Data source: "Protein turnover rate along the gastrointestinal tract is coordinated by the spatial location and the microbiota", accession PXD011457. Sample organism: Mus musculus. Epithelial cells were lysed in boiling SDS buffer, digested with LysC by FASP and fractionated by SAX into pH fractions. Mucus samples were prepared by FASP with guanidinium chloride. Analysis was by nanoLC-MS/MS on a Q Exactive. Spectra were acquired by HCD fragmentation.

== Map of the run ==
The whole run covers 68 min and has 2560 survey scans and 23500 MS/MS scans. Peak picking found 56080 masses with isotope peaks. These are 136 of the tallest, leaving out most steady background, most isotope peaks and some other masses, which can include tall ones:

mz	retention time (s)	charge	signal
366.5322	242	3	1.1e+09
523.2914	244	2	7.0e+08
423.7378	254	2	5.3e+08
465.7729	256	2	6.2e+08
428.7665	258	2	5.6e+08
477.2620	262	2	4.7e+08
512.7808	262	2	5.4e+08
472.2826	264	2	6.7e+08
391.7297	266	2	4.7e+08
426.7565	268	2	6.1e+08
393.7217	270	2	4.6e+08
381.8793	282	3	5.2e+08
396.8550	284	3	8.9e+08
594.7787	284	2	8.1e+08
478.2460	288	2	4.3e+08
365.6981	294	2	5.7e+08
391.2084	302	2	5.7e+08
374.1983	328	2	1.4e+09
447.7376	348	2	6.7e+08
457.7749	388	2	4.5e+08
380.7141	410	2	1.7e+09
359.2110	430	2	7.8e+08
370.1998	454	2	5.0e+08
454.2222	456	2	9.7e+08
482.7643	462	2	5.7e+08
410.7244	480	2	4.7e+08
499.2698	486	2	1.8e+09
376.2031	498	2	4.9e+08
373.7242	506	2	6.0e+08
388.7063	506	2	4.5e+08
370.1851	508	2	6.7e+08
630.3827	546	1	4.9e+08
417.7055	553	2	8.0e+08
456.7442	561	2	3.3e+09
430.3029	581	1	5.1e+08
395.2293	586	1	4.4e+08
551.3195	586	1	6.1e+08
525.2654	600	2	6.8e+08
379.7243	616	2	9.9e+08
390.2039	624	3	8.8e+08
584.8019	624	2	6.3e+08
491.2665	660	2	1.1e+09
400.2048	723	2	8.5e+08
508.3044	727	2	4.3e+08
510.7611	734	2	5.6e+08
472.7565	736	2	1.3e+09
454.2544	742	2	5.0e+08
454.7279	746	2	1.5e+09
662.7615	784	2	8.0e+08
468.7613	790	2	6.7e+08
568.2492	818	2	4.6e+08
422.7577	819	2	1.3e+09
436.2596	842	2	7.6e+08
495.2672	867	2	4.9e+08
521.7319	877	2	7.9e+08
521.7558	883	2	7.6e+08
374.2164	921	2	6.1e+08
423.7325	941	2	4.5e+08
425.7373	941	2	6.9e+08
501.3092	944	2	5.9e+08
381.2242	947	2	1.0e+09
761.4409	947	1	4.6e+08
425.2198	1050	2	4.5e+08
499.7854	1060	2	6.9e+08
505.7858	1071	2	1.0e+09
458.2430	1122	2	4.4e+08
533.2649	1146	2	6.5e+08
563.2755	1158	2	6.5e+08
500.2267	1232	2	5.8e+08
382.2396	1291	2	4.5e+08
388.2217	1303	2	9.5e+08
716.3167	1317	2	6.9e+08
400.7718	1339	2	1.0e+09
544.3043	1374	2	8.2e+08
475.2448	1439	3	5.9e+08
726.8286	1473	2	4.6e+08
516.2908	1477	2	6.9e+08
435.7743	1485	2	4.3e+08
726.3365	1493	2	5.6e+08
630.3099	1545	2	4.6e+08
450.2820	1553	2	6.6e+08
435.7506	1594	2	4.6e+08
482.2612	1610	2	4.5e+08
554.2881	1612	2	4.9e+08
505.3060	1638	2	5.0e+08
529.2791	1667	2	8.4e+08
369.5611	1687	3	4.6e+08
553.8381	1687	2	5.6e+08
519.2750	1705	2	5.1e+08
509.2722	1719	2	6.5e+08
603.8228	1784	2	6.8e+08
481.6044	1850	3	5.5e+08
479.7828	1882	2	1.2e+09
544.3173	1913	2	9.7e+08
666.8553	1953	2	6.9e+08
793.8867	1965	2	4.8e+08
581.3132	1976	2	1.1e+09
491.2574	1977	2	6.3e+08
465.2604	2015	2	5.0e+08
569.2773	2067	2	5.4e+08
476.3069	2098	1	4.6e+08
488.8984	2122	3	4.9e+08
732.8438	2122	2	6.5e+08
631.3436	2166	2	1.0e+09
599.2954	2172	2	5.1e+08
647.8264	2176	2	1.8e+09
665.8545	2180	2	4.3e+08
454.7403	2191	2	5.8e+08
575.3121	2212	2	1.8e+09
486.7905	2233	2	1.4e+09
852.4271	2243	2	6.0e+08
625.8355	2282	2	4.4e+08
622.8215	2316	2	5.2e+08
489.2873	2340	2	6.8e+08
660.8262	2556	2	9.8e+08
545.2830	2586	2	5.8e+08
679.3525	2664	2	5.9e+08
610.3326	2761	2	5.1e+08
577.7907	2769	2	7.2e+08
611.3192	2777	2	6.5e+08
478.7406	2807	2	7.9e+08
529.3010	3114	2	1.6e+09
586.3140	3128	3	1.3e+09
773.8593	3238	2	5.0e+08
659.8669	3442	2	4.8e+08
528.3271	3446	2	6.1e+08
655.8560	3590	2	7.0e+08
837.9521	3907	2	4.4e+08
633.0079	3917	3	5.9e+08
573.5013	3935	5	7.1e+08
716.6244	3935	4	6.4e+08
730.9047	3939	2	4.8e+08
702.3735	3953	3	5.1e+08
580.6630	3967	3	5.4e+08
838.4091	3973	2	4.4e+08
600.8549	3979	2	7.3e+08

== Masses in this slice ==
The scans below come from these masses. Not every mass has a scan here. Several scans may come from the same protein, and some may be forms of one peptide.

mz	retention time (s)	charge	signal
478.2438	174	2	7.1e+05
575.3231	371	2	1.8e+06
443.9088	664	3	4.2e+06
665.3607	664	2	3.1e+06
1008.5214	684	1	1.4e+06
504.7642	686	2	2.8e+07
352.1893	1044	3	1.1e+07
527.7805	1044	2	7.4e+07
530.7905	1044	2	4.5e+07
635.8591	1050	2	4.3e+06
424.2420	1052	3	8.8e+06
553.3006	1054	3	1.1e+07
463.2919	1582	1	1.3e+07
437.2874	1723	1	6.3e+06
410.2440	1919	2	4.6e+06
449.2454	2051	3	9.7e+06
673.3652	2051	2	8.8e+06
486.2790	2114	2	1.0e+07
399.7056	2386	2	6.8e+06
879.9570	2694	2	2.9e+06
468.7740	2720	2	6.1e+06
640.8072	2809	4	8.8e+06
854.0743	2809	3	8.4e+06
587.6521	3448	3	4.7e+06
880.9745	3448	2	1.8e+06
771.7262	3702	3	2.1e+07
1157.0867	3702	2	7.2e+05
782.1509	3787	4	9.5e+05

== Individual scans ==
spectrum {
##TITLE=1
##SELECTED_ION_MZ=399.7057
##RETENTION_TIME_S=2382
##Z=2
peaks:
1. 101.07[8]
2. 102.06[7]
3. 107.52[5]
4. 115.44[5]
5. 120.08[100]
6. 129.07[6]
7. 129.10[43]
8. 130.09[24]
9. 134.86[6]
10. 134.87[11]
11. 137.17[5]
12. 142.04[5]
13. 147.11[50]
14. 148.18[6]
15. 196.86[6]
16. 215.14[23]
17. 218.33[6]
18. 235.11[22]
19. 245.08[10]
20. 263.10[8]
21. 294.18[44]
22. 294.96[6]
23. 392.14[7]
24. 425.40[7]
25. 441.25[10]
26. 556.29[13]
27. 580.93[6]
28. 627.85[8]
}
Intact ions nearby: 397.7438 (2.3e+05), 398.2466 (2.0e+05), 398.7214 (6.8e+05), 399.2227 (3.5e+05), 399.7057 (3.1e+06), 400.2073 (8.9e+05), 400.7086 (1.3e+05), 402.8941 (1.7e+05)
Proposed sequence: unidentified

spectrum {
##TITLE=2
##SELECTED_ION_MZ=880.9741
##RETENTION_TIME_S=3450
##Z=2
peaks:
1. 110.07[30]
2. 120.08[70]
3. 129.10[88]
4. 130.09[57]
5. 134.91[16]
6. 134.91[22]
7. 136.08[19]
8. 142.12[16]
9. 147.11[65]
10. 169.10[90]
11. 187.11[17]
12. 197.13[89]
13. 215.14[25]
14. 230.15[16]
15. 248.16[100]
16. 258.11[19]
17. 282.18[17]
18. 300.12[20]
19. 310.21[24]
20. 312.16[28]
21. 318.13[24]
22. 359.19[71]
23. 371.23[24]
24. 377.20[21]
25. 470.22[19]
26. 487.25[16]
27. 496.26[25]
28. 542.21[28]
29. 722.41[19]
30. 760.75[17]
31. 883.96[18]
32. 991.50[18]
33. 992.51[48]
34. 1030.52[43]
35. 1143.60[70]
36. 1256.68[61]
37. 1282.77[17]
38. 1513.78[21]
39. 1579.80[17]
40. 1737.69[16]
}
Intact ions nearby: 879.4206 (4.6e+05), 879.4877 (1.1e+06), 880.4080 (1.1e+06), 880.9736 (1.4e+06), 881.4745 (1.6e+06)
Proposed sequence: TTDVEGRLSALLQETK
Chance of being right: 90%
Source protein: General vesicular transport factor p115 (Uso1, Q9Z1Z0)
Identified fragments:
- y1-H2O, 129.10
- y1-NH3, 130.09
- y1, 147.11
- y2-H2O, 230.15
- y2, 248.16
- internal QE, 258.11
- b3-H2O, 300.12
- b3, 318.13
- y3-H2O, 359.19
- y3, 377.20
- y4-H2O, 487.25
- y13++, 722.41
- b10, 1030.52
- b11, 1143.60
- b12, 1256.68
- b14, 1513.78

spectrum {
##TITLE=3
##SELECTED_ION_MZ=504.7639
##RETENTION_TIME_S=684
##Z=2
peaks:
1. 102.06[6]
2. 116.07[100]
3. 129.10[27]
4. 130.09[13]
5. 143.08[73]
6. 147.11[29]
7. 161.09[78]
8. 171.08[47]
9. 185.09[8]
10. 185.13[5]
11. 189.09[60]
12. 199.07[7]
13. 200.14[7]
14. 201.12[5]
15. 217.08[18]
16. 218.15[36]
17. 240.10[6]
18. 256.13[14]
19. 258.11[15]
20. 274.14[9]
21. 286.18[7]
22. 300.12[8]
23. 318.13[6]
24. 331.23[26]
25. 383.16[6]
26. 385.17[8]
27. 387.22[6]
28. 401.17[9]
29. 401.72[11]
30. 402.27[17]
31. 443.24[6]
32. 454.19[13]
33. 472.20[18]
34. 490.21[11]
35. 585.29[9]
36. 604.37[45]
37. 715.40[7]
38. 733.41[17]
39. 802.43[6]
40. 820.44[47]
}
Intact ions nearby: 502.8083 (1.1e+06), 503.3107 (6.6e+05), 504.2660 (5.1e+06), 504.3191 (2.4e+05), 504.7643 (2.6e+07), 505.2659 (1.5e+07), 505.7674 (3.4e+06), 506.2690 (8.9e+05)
Proposed sequence: STSETTALAK
Chance of being right: 99%
Source protein: a variant or close relative of MICOS complex subunit Mic60 (Immt, Q8CAQ8)
Identified fragments:
- immonium E, 102.06
- y1-H2O, 129.10
- y1-NH3, 130.09
- y1, 147.11
- a2, 161.09
- b2-H2O, 171.08
- internal AL, 185.13
- b2, 189.09
- internal SE-H2O, 199.07
- y2-H2O, 200.14
- y2-NH3, 201.12
- internal SE, 217.08
- y2, 218.15
- internal TTA-H2O, 256.13
- b3-H2O, 258.11
- internal TTA, 274.14
- internal TAL, 286.18
- internal TSE-H2O, 300.12
- internal TSE, 318.13
- y3, 331.23
- internal TTAL, 387.22
- y8-H2O++, 401.72
- y4, 402.27
- y6, 604.37
- y7-H2O, 715.40
- y7, 733.41
- y8-H2O, 802.43
- y8, 820.44

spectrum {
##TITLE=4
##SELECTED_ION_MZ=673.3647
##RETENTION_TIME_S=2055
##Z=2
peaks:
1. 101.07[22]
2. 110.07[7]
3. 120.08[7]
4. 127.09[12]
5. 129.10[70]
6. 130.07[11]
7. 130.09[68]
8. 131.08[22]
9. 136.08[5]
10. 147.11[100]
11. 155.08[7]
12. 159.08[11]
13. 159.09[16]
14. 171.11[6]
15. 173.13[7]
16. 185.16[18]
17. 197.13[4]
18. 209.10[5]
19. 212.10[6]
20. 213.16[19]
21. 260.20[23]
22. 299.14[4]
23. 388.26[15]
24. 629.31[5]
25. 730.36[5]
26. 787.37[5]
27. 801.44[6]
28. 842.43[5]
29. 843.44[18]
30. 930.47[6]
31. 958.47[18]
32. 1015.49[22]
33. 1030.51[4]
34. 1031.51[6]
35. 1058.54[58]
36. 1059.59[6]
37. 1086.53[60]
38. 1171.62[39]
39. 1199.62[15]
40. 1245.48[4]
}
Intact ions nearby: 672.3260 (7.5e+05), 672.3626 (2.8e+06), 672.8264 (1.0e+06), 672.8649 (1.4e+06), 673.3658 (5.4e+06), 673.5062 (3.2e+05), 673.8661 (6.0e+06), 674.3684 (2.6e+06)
Proposed sequence: SAQWRTVEGALK
Chance of being right: 99%
Source protein: MICOS complex subunit Mic60 (Immt, Q8CAQ8)
Identified fragments:
- immonium Q, 101.07
- y1-H2O, 129.10
- y1-NH3, 130.09
- a2, 131.08
- y1, 147.11
- b2, 159.08
- immonium W, 159.09
- y2, 260.20
- y4, 388.26
- b5, 629.31
- b6, 730.36
- a8, 930.47
- b8, 958.47
- b9, 1015.49
- a10, 1058.54
- y9, 1059.59
- b10, 1086.53
- a11, 1171.62
- b11, 1199.62

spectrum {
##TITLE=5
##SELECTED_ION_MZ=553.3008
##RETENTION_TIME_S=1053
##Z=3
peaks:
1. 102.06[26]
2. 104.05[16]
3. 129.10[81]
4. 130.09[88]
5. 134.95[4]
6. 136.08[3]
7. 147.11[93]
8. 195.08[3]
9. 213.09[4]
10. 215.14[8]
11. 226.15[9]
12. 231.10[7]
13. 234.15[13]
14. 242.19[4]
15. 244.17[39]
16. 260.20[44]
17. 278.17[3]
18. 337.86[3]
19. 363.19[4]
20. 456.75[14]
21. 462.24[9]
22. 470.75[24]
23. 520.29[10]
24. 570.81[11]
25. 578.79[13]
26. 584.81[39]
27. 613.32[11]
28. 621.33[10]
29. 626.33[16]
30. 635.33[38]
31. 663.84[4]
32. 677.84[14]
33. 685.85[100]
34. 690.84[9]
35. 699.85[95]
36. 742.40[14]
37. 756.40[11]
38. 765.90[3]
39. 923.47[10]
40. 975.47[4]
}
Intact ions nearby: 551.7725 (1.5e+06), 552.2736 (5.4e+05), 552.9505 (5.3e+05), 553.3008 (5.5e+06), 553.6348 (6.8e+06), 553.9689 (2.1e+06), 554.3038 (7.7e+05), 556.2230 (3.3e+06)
Proposed sequence: IERRQQEVETELK
Chance of being right: 99%
Source protein: U1 small nuclear ribonucleoprotein 70 kDa (Snrnp70, Q62376)
Identified fragments:
- immonium E, 102.06
- y1-H2O, 129.10
- y1-NH3, 130.09
- y1, 147.11
- internal ET-H2O, 213.09
- a2, 215.14
- internal ET, 231.10
- y2-H2O, 242.19
- y2, 260.20
- b4++, 278.17
- b7-NH3++, 462.24
- b7++, 470.75
- b8++, 520.29
- b9++, 584.81
- y10-H2O++, 621.33
- b10-H2O++, 626.33
- b10++, 635.33
- b11-H2O++, 690.84
- b11++, 699.85
- b12++, 756.40
- b7-NH3, 923.47

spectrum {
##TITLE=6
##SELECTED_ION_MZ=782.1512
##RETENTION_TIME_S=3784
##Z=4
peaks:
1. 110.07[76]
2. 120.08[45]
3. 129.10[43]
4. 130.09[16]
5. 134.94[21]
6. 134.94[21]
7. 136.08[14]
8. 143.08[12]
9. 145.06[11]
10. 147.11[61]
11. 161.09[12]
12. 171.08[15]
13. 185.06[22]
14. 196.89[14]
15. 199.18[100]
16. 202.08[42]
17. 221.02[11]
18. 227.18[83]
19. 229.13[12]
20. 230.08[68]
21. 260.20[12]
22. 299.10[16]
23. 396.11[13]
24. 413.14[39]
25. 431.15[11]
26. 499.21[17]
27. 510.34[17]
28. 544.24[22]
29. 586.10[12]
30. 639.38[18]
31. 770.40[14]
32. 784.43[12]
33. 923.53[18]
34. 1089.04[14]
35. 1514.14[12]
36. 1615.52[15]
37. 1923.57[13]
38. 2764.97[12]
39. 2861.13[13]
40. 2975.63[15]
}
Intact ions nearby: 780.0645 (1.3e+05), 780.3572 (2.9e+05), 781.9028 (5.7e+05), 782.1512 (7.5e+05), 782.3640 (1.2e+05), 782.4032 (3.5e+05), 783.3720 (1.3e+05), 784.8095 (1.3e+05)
Proposed sequence: DNSNIILLGDSQGDLRM(+15.99)ADGVANVEHILK isolated at M+2
Chance of being right: 90%
Source protein: Cytosolic 5'-nucleotidase 3A (Nt5c3a, Q9D020)
Identified fragments:
- immonium H, 110.07
- y1-H2O, 129.10
- y1-NH3, 130.09
- y1, 147.11
- internal II-CO, 199.18
- a2, 202.08
- internal II, 227.18
- b2, 230.08
- y2, 260.20
- b3-H2O, 299.10
- b4-H2O, 413.14
- b4, 431.15
- y4, 510.34
- b5, 544.24
- y5, 639.38
- b7, 770.40
- y8, 923.53

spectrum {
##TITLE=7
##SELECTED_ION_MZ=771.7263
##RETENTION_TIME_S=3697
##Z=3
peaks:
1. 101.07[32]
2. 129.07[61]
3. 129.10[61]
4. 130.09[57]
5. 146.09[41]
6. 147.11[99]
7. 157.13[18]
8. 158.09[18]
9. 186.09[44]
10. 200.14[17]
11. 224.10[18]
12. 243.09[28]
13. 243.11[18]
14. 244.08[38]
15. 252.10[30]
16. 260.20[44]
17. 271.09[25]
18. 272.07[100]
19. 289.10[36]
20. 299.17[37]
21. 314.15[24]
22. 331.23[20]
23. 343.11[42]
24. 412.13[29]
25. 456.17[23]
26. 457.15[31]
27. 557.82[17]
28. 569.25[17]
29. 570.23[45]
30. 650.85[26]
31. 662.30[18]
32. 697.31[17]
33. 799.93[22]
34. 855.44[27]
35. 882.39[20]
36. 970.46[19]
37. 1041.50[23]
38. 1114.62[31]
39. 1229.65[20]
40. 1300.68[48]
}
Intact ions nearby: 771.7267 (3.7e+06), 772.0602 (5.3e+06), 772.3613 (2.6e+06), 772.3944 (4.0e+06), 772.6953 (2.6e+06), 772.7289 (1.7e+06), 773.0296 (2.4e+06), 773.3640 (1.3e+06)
Proposed sequence: QC(+57.02)ANLQNAIADAEQRGELALK
Chance of being right: 90%
Source protein: Keratin, type II cytoskeletal 5 (KRT5, P13647, Homo sapiens) (or a close relative), a common contaminant
Identified fragments:
- a1, 101.07
- y1-H2O, 129.10
- y1-NH3, 130.09
- y1, 147.11
- internal AN-CO, 158.09
- internal AN, 186.09
- internal QN, 243.11
- y2, 260.20
- b2-H2O, 271.09
- b2-NH3, 272.07
- b2, 289.10
- internal ANL, 299.17
- internal QNA, 314.15
- y3, 331.23
- b3-NH3, 343.11
- b4-H2O, 456.17
- b4-NH3, 457.15
- y10++, 557.82
- b5-H2O, 569.25
- b5-NH3, 570.23
- y12++, 650.85
- b6-H2O, 697.31
- y15++, 799.93
- y16-NH3++, 855.44
- b8-H2O, 882.39
- y10, 1114.62
- y11, 1229.65
- y12, 1300.68

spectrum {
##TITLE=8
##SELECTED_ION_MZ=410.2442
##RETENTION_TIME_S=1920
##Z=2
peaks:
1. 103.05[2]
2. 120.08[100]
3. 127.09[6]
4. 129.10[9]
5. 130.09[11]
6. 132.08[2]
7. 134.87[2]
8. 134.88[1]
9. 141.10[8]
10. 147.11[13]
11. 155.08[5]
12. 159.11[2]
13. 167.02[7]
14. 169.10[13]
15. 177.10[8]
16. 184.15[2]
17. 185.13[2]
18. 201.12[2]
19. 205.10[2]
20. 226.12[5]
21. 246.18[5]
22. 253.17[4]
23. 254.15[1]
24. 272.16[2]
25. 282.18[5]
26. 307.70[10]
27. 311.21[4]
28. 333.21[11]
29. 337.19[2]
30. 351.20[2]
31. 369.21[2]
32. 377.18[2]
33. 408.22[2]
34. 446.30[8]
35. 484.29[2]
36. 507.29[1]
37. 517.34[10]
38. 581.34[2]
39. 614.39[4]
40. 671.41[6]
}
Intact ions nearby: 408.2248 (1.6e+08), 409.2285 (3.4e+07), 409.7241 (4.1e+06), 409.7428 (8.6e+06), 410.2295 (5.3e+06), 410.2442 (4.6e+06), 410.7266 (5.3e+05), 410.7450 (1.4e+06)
Proposed sequence: none found

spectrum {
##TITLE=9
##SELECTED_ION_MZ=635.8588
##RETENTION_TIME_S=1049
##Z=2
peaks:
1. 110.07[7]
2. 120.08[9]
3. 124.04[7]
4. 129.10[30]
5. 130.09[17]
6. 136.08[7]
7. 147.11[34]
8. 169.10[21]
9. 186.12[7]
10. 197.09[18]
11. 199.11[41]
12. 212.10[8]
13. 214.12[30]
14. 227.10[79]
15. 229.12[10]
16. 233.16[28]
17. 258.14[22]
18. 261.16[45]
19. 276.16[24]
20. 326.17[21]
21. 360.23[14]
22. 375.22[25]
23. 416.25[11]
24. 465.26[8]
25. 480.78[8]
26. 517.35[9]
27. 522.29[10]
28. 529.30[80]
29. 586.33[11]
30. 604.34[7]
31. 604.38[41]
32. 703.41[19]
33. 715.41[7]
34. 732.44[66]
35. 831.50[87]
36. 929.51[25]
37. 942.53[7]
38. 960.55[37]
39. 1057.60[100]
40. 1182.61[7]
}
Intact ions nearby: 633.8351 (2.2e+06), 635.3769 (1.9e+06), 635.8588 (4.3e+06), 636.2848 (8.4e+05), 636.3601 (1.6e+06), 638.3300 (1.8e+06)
Proposed sequence: VNPEVQSTLRK
Chance of being right: 99%
Source protein: Caspase-14 (Casp14, O89094), a common contaminant
Identified fragments:
- y1-H2O, 129.10
- y1-NH3, 130.09
- y1, 147.11
- a2, 186.12
- b2-NH3, 197.09
- internal PE-CO, 199.11
- internal NP, 212.10
- b2, 214.12
- internal PE, 227.10
- internal EV, 229.12
- internal PEV, 326.17
- y7++, 416.25
- y8++, 480.78
- y4, 517.35
- y9++, 529.30
- y10++, 586.33
- y5, 604.38
- y6-NH3, 715.41
- y6, 732.44
- y7, 831.50
- y8-H2O, 942.53
- y8, 960.55
- y9, 1057.60

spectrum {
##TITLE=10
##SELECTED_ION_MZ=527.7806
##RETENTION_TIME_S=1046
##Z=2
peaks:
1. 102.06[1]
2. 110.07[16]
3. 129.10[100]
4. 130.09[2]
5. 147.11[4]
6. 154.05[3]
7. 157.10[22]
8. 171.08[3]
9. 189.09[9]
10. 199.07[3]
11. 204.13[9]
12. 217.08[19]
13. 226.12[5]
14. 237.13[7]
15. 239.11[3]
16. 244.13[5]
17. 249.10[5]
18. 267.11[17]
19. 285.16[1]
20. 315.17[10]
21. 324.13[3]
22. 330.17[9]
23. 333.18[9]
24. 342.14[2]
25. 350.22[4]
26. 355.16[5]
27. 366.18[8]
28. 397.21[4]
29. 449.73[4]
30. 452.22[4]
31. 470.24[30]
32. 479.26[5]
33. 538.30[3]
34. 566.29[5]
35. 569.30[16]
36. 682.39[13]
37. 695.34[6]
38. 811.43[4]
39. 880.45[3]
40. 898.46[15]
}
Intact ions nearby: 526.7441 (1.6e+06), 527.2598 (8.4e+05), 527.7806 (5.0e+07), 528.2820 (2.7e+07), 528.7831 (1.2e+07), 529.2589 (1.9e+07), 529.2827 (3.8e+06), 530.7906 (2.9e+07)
Proposed sequence: GVSEIVHEGK
Chance of being right: 99%
Source protein: Fatty acid-binding protein, liver (Fabp1, P12710)
Identified fragments:
- immonium E, 102.06
- immonium H, 110.07
- a2, 129.10
- y1-NH3, 130.09
- y1, 147.11
- b2, 157.10
- internal SE-CO, 189.09
- internal SE-H2O, 199.07
- y2, 204.13
- internal SE, 217.08
- b3-H2O, 226.12
- internal VH, 237.13
- internal HE-CO, 239.11
- b3, 244.13
- internal HE-H2O, 249.10
- internal HE, 267.11
- y5++, 285.16
- y3-H2O, 315.17
- internal HEG, 324.13
- internal SEI, 330.17
- y3, 333.18
- internal IVH, 350.22
- b4-H2O, 355.16
- internal VHE, 366.18
- y7-H2O++, 397.21
- y8++, 449.73
- y4-H2O, 452.22
- y4, 470.24
- internal EIVH, 479.26
- y5, 569.30
- y6, 682.39
- y7, 811.43
- y8-H2O, 880.45
- y8, 898.46

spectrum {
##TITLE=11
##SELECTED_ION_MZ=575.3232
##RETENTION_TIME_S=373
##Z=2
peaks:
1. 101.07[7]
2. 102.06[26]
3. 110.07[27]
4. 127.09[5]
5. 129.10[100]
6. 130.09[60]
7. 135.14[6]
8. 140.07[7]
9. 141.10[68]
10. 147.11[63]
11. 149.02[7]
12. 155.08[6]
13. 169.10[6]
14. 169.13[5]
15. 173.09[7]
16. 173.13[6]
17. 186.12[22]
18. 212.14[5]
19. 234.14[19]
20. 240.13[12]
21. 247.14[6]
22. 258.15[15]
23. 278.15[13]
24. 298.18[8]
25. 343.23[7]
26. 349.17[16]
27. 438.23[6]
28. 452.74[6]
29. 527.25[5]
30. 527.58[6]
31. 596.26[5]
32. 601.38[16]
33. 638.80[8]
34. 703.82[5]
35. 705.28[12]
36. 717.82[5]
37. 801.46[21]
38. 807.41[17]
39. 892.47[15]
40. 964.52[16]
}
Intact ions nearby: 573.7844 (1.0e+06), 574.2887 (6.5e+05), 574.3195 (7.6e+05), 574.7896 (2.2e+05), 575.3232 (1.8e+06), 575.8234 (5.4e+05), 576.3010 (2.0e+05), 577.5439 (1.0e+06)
Proposed sequence: ISPRHSEPVK
Chance of being right: 90%
Source protein: DnaJ heat shock protein family (Hsp40) member C13 (Dnajc13, D4AFX7)
Identified fragments:
- immonium E, 102.06
- immonium H, 110.07
- y1-H2O, 129.10
- y1-NH3, 130.09
- y1, 147.11
- a2, 173.13
- b3, 298.18
- y3, 343.23
- b8++, 452.74
- b7, 807.41

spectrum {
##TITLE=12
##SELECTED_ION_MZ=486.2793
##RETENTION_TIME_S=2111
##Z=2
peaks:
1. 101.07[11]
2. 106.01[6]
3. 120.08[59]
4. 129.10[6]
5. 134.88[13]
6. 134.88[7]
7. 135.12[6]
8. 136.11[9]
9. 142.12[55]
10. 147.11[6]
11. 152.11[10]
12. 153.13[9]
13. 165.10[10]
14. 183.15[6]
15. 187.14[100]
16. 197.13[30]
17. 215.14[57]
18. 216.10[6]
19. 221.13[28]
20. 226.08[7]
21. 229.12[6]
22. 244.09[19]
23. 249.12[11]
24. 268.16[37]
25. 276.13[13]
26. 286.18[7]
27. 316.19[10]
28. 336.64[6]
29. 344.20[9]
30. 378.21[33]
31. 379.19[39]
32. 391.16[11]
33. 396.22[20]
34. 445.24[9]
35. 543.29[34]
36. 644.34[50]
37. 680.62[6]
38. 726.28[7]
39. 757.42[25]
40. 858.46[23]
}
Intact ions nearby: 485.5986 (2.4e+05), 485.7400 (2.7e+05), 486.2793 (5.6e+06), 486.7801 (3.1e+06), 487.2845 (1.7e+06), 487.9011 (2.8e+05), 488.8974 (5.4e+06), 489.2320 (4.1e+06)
Proposed sequence: ITITFQDK(+6.02)
Chance of being right: 99%
Source protein: Galectin-2 (Lgals2, Q9CQW5)
Identified fragments:
- immonium Q, 101.07
- immonium F, 120.08
- y1-H2O, 135.12
- y1-NH3, 136.11
- y1, 153.13
- a2, 187.14
- b2-H2O, 197.13
- b2, 215.14
- internal QD-CO, 216.10
- internal TF-CO, 221.13
- internal QD, 244.09
- internal TF, 249.12
- y2, 268.16
- internal FQ, 276.13
- internal TIT, 316.19
- y3-H2O, 378.21
- y3-NH3, 379.19
- internal FQD, 391.16
- y3, 396.22
- y4, 543.29
- y5, 644.34
- y6, 757.42
- y7, 858.46

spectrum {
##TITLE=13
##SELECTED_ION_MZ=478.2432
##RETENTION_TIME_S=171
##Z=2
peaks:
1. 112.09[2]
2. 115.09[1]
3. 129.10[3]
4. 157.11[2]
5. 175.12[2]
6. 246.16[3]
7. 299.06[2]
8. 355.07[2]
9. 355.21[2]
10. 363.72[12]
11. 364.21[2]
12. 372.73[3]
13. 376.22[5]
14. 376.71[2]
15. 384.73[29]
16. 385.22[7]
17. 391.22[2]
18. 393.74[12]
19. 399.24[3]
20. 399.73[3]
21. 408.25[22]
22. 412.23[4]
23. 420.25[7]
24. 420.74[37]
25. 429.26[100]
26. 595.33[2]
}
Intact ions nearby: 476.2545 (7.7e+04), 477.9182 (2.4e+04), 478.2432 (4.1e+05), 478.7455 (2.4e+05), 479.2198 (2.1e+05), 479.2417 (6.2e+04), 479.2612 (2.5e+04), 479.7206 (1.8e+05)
Proposed sequence: unassigned

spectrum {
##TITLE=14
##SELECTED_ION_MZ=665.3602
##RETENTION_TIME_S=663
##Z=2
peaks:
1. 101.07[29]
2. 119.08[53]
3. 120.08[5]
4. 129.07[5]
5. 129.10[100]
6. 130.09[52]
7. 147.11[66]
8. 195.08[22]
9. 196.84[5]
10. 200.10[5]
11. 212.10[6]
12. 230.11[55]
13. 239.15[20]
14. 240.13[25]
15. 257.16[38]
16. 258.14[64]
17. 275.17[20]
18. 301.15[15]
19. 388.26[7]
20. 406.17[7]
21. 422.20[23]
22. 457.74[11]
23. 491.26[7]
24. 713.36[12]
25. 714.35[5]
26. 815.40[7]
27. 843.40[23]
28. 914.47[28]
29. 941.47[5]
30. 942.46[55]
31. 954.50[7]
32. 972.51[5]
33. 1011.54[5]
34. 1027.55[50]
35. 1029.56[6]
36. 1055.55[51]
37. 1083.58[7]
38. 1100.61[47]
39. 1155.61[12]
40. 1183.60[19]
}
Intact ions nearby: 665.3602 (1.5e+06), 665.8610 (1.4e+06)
Proposed sequence: TQAQEREVIQK
Chance of being right: 99%
Source protein: AP-1 complex subunit gamma-like 2 (Ap1g2, O88512)
Identified fragments:
- immonium Q, 101.07
- y1-H2O, 129.10
- y1-NH3, 130.09
- y1, 147.11
- internal QA, 200.10
- b2-H2O, 212.10
- b2, 230.11
- y2-H2O, 257.16
- y2-NH3, 258.14
- y2, 275.17
- b3, 301.15
- y3, 388.26
- b7++, 422.20
- b6, 714.35
- a7, 815.40
- b7, 843.40
- a8, 914.47
- b8, 942.46
- a9, 1027.55
- y8, 1029.56
- b9, 1055.55
- y9-NH3, 1083.58
- y9, 1100.61
- a10, 1155.61
- b10, 1183.60

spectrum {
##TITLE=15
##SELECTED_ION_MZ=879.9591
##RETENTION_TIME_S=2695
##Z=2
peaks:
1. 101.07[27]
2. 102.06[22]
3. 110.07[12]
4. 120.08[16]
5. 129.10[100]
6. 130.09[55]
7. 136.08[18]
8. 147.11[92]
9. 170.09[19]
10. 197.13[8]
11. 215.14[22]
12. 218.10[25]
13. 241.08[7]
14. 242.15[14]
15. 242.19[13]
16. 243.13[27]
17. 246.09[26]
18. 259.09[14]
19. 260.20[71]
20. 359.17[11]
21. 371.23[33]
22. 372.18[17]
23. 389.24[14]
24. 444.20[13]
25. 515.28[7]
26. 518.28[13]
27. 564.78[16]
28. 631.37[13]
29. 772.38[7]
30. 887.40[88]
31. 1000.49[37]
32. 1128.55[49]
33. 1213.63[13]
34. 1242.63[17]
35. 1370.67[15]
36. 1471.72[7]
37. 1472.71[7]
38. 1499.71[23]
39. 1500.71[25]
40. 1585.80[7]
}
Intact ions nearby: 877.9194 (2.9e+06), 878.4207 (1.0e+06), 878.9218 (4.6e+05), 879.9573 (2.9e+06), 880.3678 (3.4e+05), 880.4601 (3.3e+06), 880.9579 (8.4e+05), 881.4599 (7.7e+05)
Proposed sequence: NMIREQDLQLEELK
Chance of being right: 99%
Source protein: General vesicular transport factor p115 (Uso1, Q9Z1Z0)
Identified fragments:
- immonium Q, 101.07
- immonium E, 102.06
- y1-H2O, 129.10
- y1-NH3, 130.09
- y1, 147.11
- internal LE-CO, 215.14
- a2, 218.10
- internal EE-H2O, 241.08
- internal LQ, 242.15
- y2-H2O, 242.19
- internal LE, 243.13
- b2, 246.09
- internal EE, 259.09
- y2, 260.20
- b3, 359.17
- y3-H2O, 371.23
- internal LEE, 372.18
- y3, 389.24
- b7++, 444.20
- b4, 515.28
- y4, 518.28
- b9++, 564.78
- y5, 631.37
- b6, 772.38
- b7, 887.40
- b8, 1000.49
- b9, 1128.55
- b11, 1370.67
- a12, 1471.72
- b12, 1499.71
- b12 M+1, 1500.71

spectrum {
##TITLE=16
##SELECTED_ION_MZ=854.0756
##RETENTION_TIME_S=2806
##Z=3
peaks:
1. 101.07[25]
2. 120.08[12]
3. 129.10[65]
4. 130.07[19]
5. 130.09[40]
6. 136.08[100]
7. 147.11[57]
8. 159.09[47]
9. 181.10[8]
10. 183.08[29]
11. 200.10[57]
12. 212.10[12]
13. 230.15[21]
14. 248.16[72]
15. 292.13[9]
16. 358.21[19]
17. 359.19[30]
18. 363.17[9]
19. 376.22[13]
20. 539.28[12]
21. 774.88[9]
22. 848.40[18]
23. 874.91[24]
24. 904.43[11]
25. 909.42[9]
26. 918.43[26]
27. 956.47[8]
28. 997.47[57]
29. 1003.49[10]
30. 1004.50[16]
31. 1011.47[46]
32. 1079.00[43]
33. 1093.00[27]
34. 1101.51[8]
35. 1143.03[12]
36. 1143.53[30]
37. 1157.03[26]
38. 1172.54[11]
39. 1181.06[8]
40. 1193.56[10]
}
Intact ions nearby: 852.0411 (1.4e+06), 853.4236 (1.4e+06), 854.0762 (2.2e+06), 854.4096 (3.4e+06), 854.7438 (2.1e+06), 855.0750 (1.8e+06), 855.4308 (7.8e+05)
Proposed sequence: AQYEEIANRSRTEAESWYQTK
Chance of being right: 90%
Source protein: Keratin, type II cytoskeletal 5 (KRT5, P13647, Homo sapiens) (or a close relative), a common contaminant
Identified fragments:
- immonium Q, 101.07
- y1-H2O, 129.10
- y1-NH3, 130.09
- immonium Y, 136.08
- y1, 147.11
- immonium W, 159.09
- b2-NH3, 183.08
- b2, 200.10
- y2-H2O, 230.15
- y2, 248.16
- internal QY, 292.13
- y3-H2O, 358.21
- y3-NH3, 359.19
- b3, 363.17
- y3, 376.22
- y4, 539.28
- b13++, 774.88
- precursor-NH3+++, 848.40
- b15++, 874.91
- b16-H2O++, 909.42
- b16++, 918.43
- b17++, 1011.47
- b18++, 1093.00
- b19++, 1157.03
- y19-NH3++, 1172.54
- y19++, 1181.06

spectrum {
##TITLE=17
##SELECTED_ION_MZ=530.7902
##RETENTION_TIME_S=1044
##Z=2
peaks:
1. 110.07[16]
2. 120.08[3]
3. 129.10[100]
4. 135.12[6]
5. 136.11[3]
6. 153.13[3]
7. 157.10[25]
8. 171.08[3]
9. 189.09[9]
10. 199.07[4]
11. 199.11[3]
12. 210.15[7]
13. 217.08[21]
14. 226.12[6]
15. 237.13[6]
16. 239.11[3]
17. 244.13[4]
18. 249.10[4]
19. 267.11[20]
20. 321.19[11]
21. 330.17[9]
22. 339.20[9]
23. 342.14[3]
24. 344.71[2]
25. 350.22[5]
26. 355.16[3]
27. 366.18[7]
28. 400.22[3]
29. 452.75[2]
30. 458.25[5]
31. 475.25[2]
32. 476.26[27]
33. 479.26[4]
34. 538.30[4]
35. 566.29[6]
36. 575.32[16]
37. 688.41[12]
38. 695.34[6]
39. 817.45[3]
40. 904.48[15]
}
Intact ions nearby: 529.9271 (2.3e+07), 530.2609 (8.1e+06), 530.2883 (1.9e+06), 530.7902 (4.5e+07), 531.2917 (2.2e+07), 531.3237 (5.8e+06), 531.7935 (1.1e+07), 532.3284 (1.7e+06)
Compared with scan 10, this peptide measures about 6.02 Da heavier. Shared peaks include scan 10's b2 and b3. Shifted by that mass: scan 10's y1 to 153.13, y2 to 210.15, y3 to 339.20, y4 to 476.26, y5 to 575.32.
Proposed sequence: GVSEIVHEGK(+6.02)
Chance of being right: 99%
Source protein: Fatty acid-binding protein, liver (Fabp1, P12710)
Identified fragments:
- immonium H, 110.07
- a2, 129.10
- y1-H2O, 135.12
- y1-NH3, 136.11
- y1, 153.13
- b2, 157.10
- internal SE-CO, 189.09
- internal SE-H2O, 199.07
- y2, 210.15
- internal SE, 217.08
- b3-H2O, 226.12
- internal VH, 237.13
- internal HE-CO, 239.11
- b3, 244.13
- internal HE-H2O, 249.10
- internal HE, 267.11
- y3-H2O, 321.19
- internal SEI, 330.17
- y3, 339.20
- y6++, 344.71
- internal IVH, 350.22
- b4-H2O, 355.16
- internal VHE, 366.18
- y7-H2O++, 400.22
- y8++, 452.75
- y4-H2O, 458.25
- y4, 476.26
- internal EIVH, 479.26
- y5, 575.32
- y6, 688.41
- y7, 817.45
- y8, 904.48

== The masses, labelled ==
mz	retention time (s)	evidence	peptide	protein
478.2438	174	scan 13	unlabelled	-
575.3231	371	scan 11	ISPRHSEPVK	Dnajc13
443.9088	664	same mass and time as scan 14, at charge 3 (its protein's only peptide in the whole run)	TQAQEREVIQK	Ap1g2 (rests on one peptide)
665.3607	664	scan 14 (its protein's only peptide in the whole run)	TQAQEREVIQK	Ap1g2 (rests on one peptide)
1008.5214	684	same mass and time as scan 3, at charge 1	STSETTALAK	a variant or close relative of Immt
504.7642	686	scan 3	STSETTALAK	a variant or close relative of Immt
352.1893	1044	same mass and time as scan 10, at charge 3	GVSEIVHEGK	Fabp1
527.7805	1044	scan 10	GVSEIVHEGK	Fabp1
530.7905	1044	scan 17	GVSEIVHEGK(+6.02)	Fabp1
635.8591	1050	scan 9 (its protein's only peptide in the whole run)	VNPEVQSTLRK	Casp14, a contaminant (rests on one peptide)
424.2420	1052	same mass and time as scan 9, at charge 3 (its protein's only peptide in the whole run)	VNPEVQSTLRK	Casp14, a contaminant (rests on one peptide)
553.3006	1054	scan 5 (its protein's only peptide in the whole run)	IERRQQEVETELK	Snrnp70 (rests on one peptide)
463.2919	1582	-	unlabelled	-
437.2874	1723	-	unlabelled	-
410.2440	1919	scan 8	unlabelled	-
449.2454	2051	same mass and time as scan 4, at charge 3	SAQWRTVEGALK	Immt
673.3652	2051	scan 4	SAQWRTVEGALK	Immt
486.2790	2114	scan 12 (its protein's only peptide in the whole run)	ITITFQDK(+6.02)	Lgals2 (rests on one peptide)
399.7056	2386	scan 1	unlabelled	-
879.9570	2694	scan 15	NMIREQDLQLEELK	Uso1
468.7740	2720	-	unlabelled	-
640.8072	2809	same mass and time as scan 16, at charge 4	AQYEEIANRSRTEAESWYQTK	KRT5 of Homo sapiens (or a close relative), a contaminant
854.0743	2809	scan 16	AQYEEIANRSRTEAESWYQTK	KRT5 of Homo sapiens (or a close relative), a contaminant
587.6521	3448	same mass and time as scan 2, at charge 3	TTDVEGRLSALLQETK	Uso1
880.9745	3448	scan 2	TTDVEGRLSALLQETK	Uso1
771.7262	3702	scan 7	QC(+57.02)ANLQNAIADAEQRGELALK	KRT5 of Homo sapiens (or a close relative), a contaminant
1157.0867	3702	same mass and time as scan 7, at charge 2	QC(+57.02)ANLQNAIADAEQRGELALK	KRT5 of Homo sapiens (or a close relative), a contaminant
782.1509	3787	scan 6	DNSNIILLGDSQGDLRM(+15.99)ADGVANVEHILK isolated at M+2	Nt5c3a

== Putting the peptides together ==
- Scans 2 and 15: 2 peptides of General vesicular transport factor p115 (Uso1, Q9Z1Z0). These scans cover residues 657-670 and 843-858 of its 959 residues.
- Scans 3 and 4: 2 peptides of MICOS complex subunit Mic60 (Immt, Q8CAQ8) or of its close relatives.
- Scans 7 and 16: 2 peptides of Keratin, type II cytoskeletal 5 (KRT5, P13647, Homo sapiens), a common contaminant. These scans cover residues 344-364 and 406-426 of its 590 residues.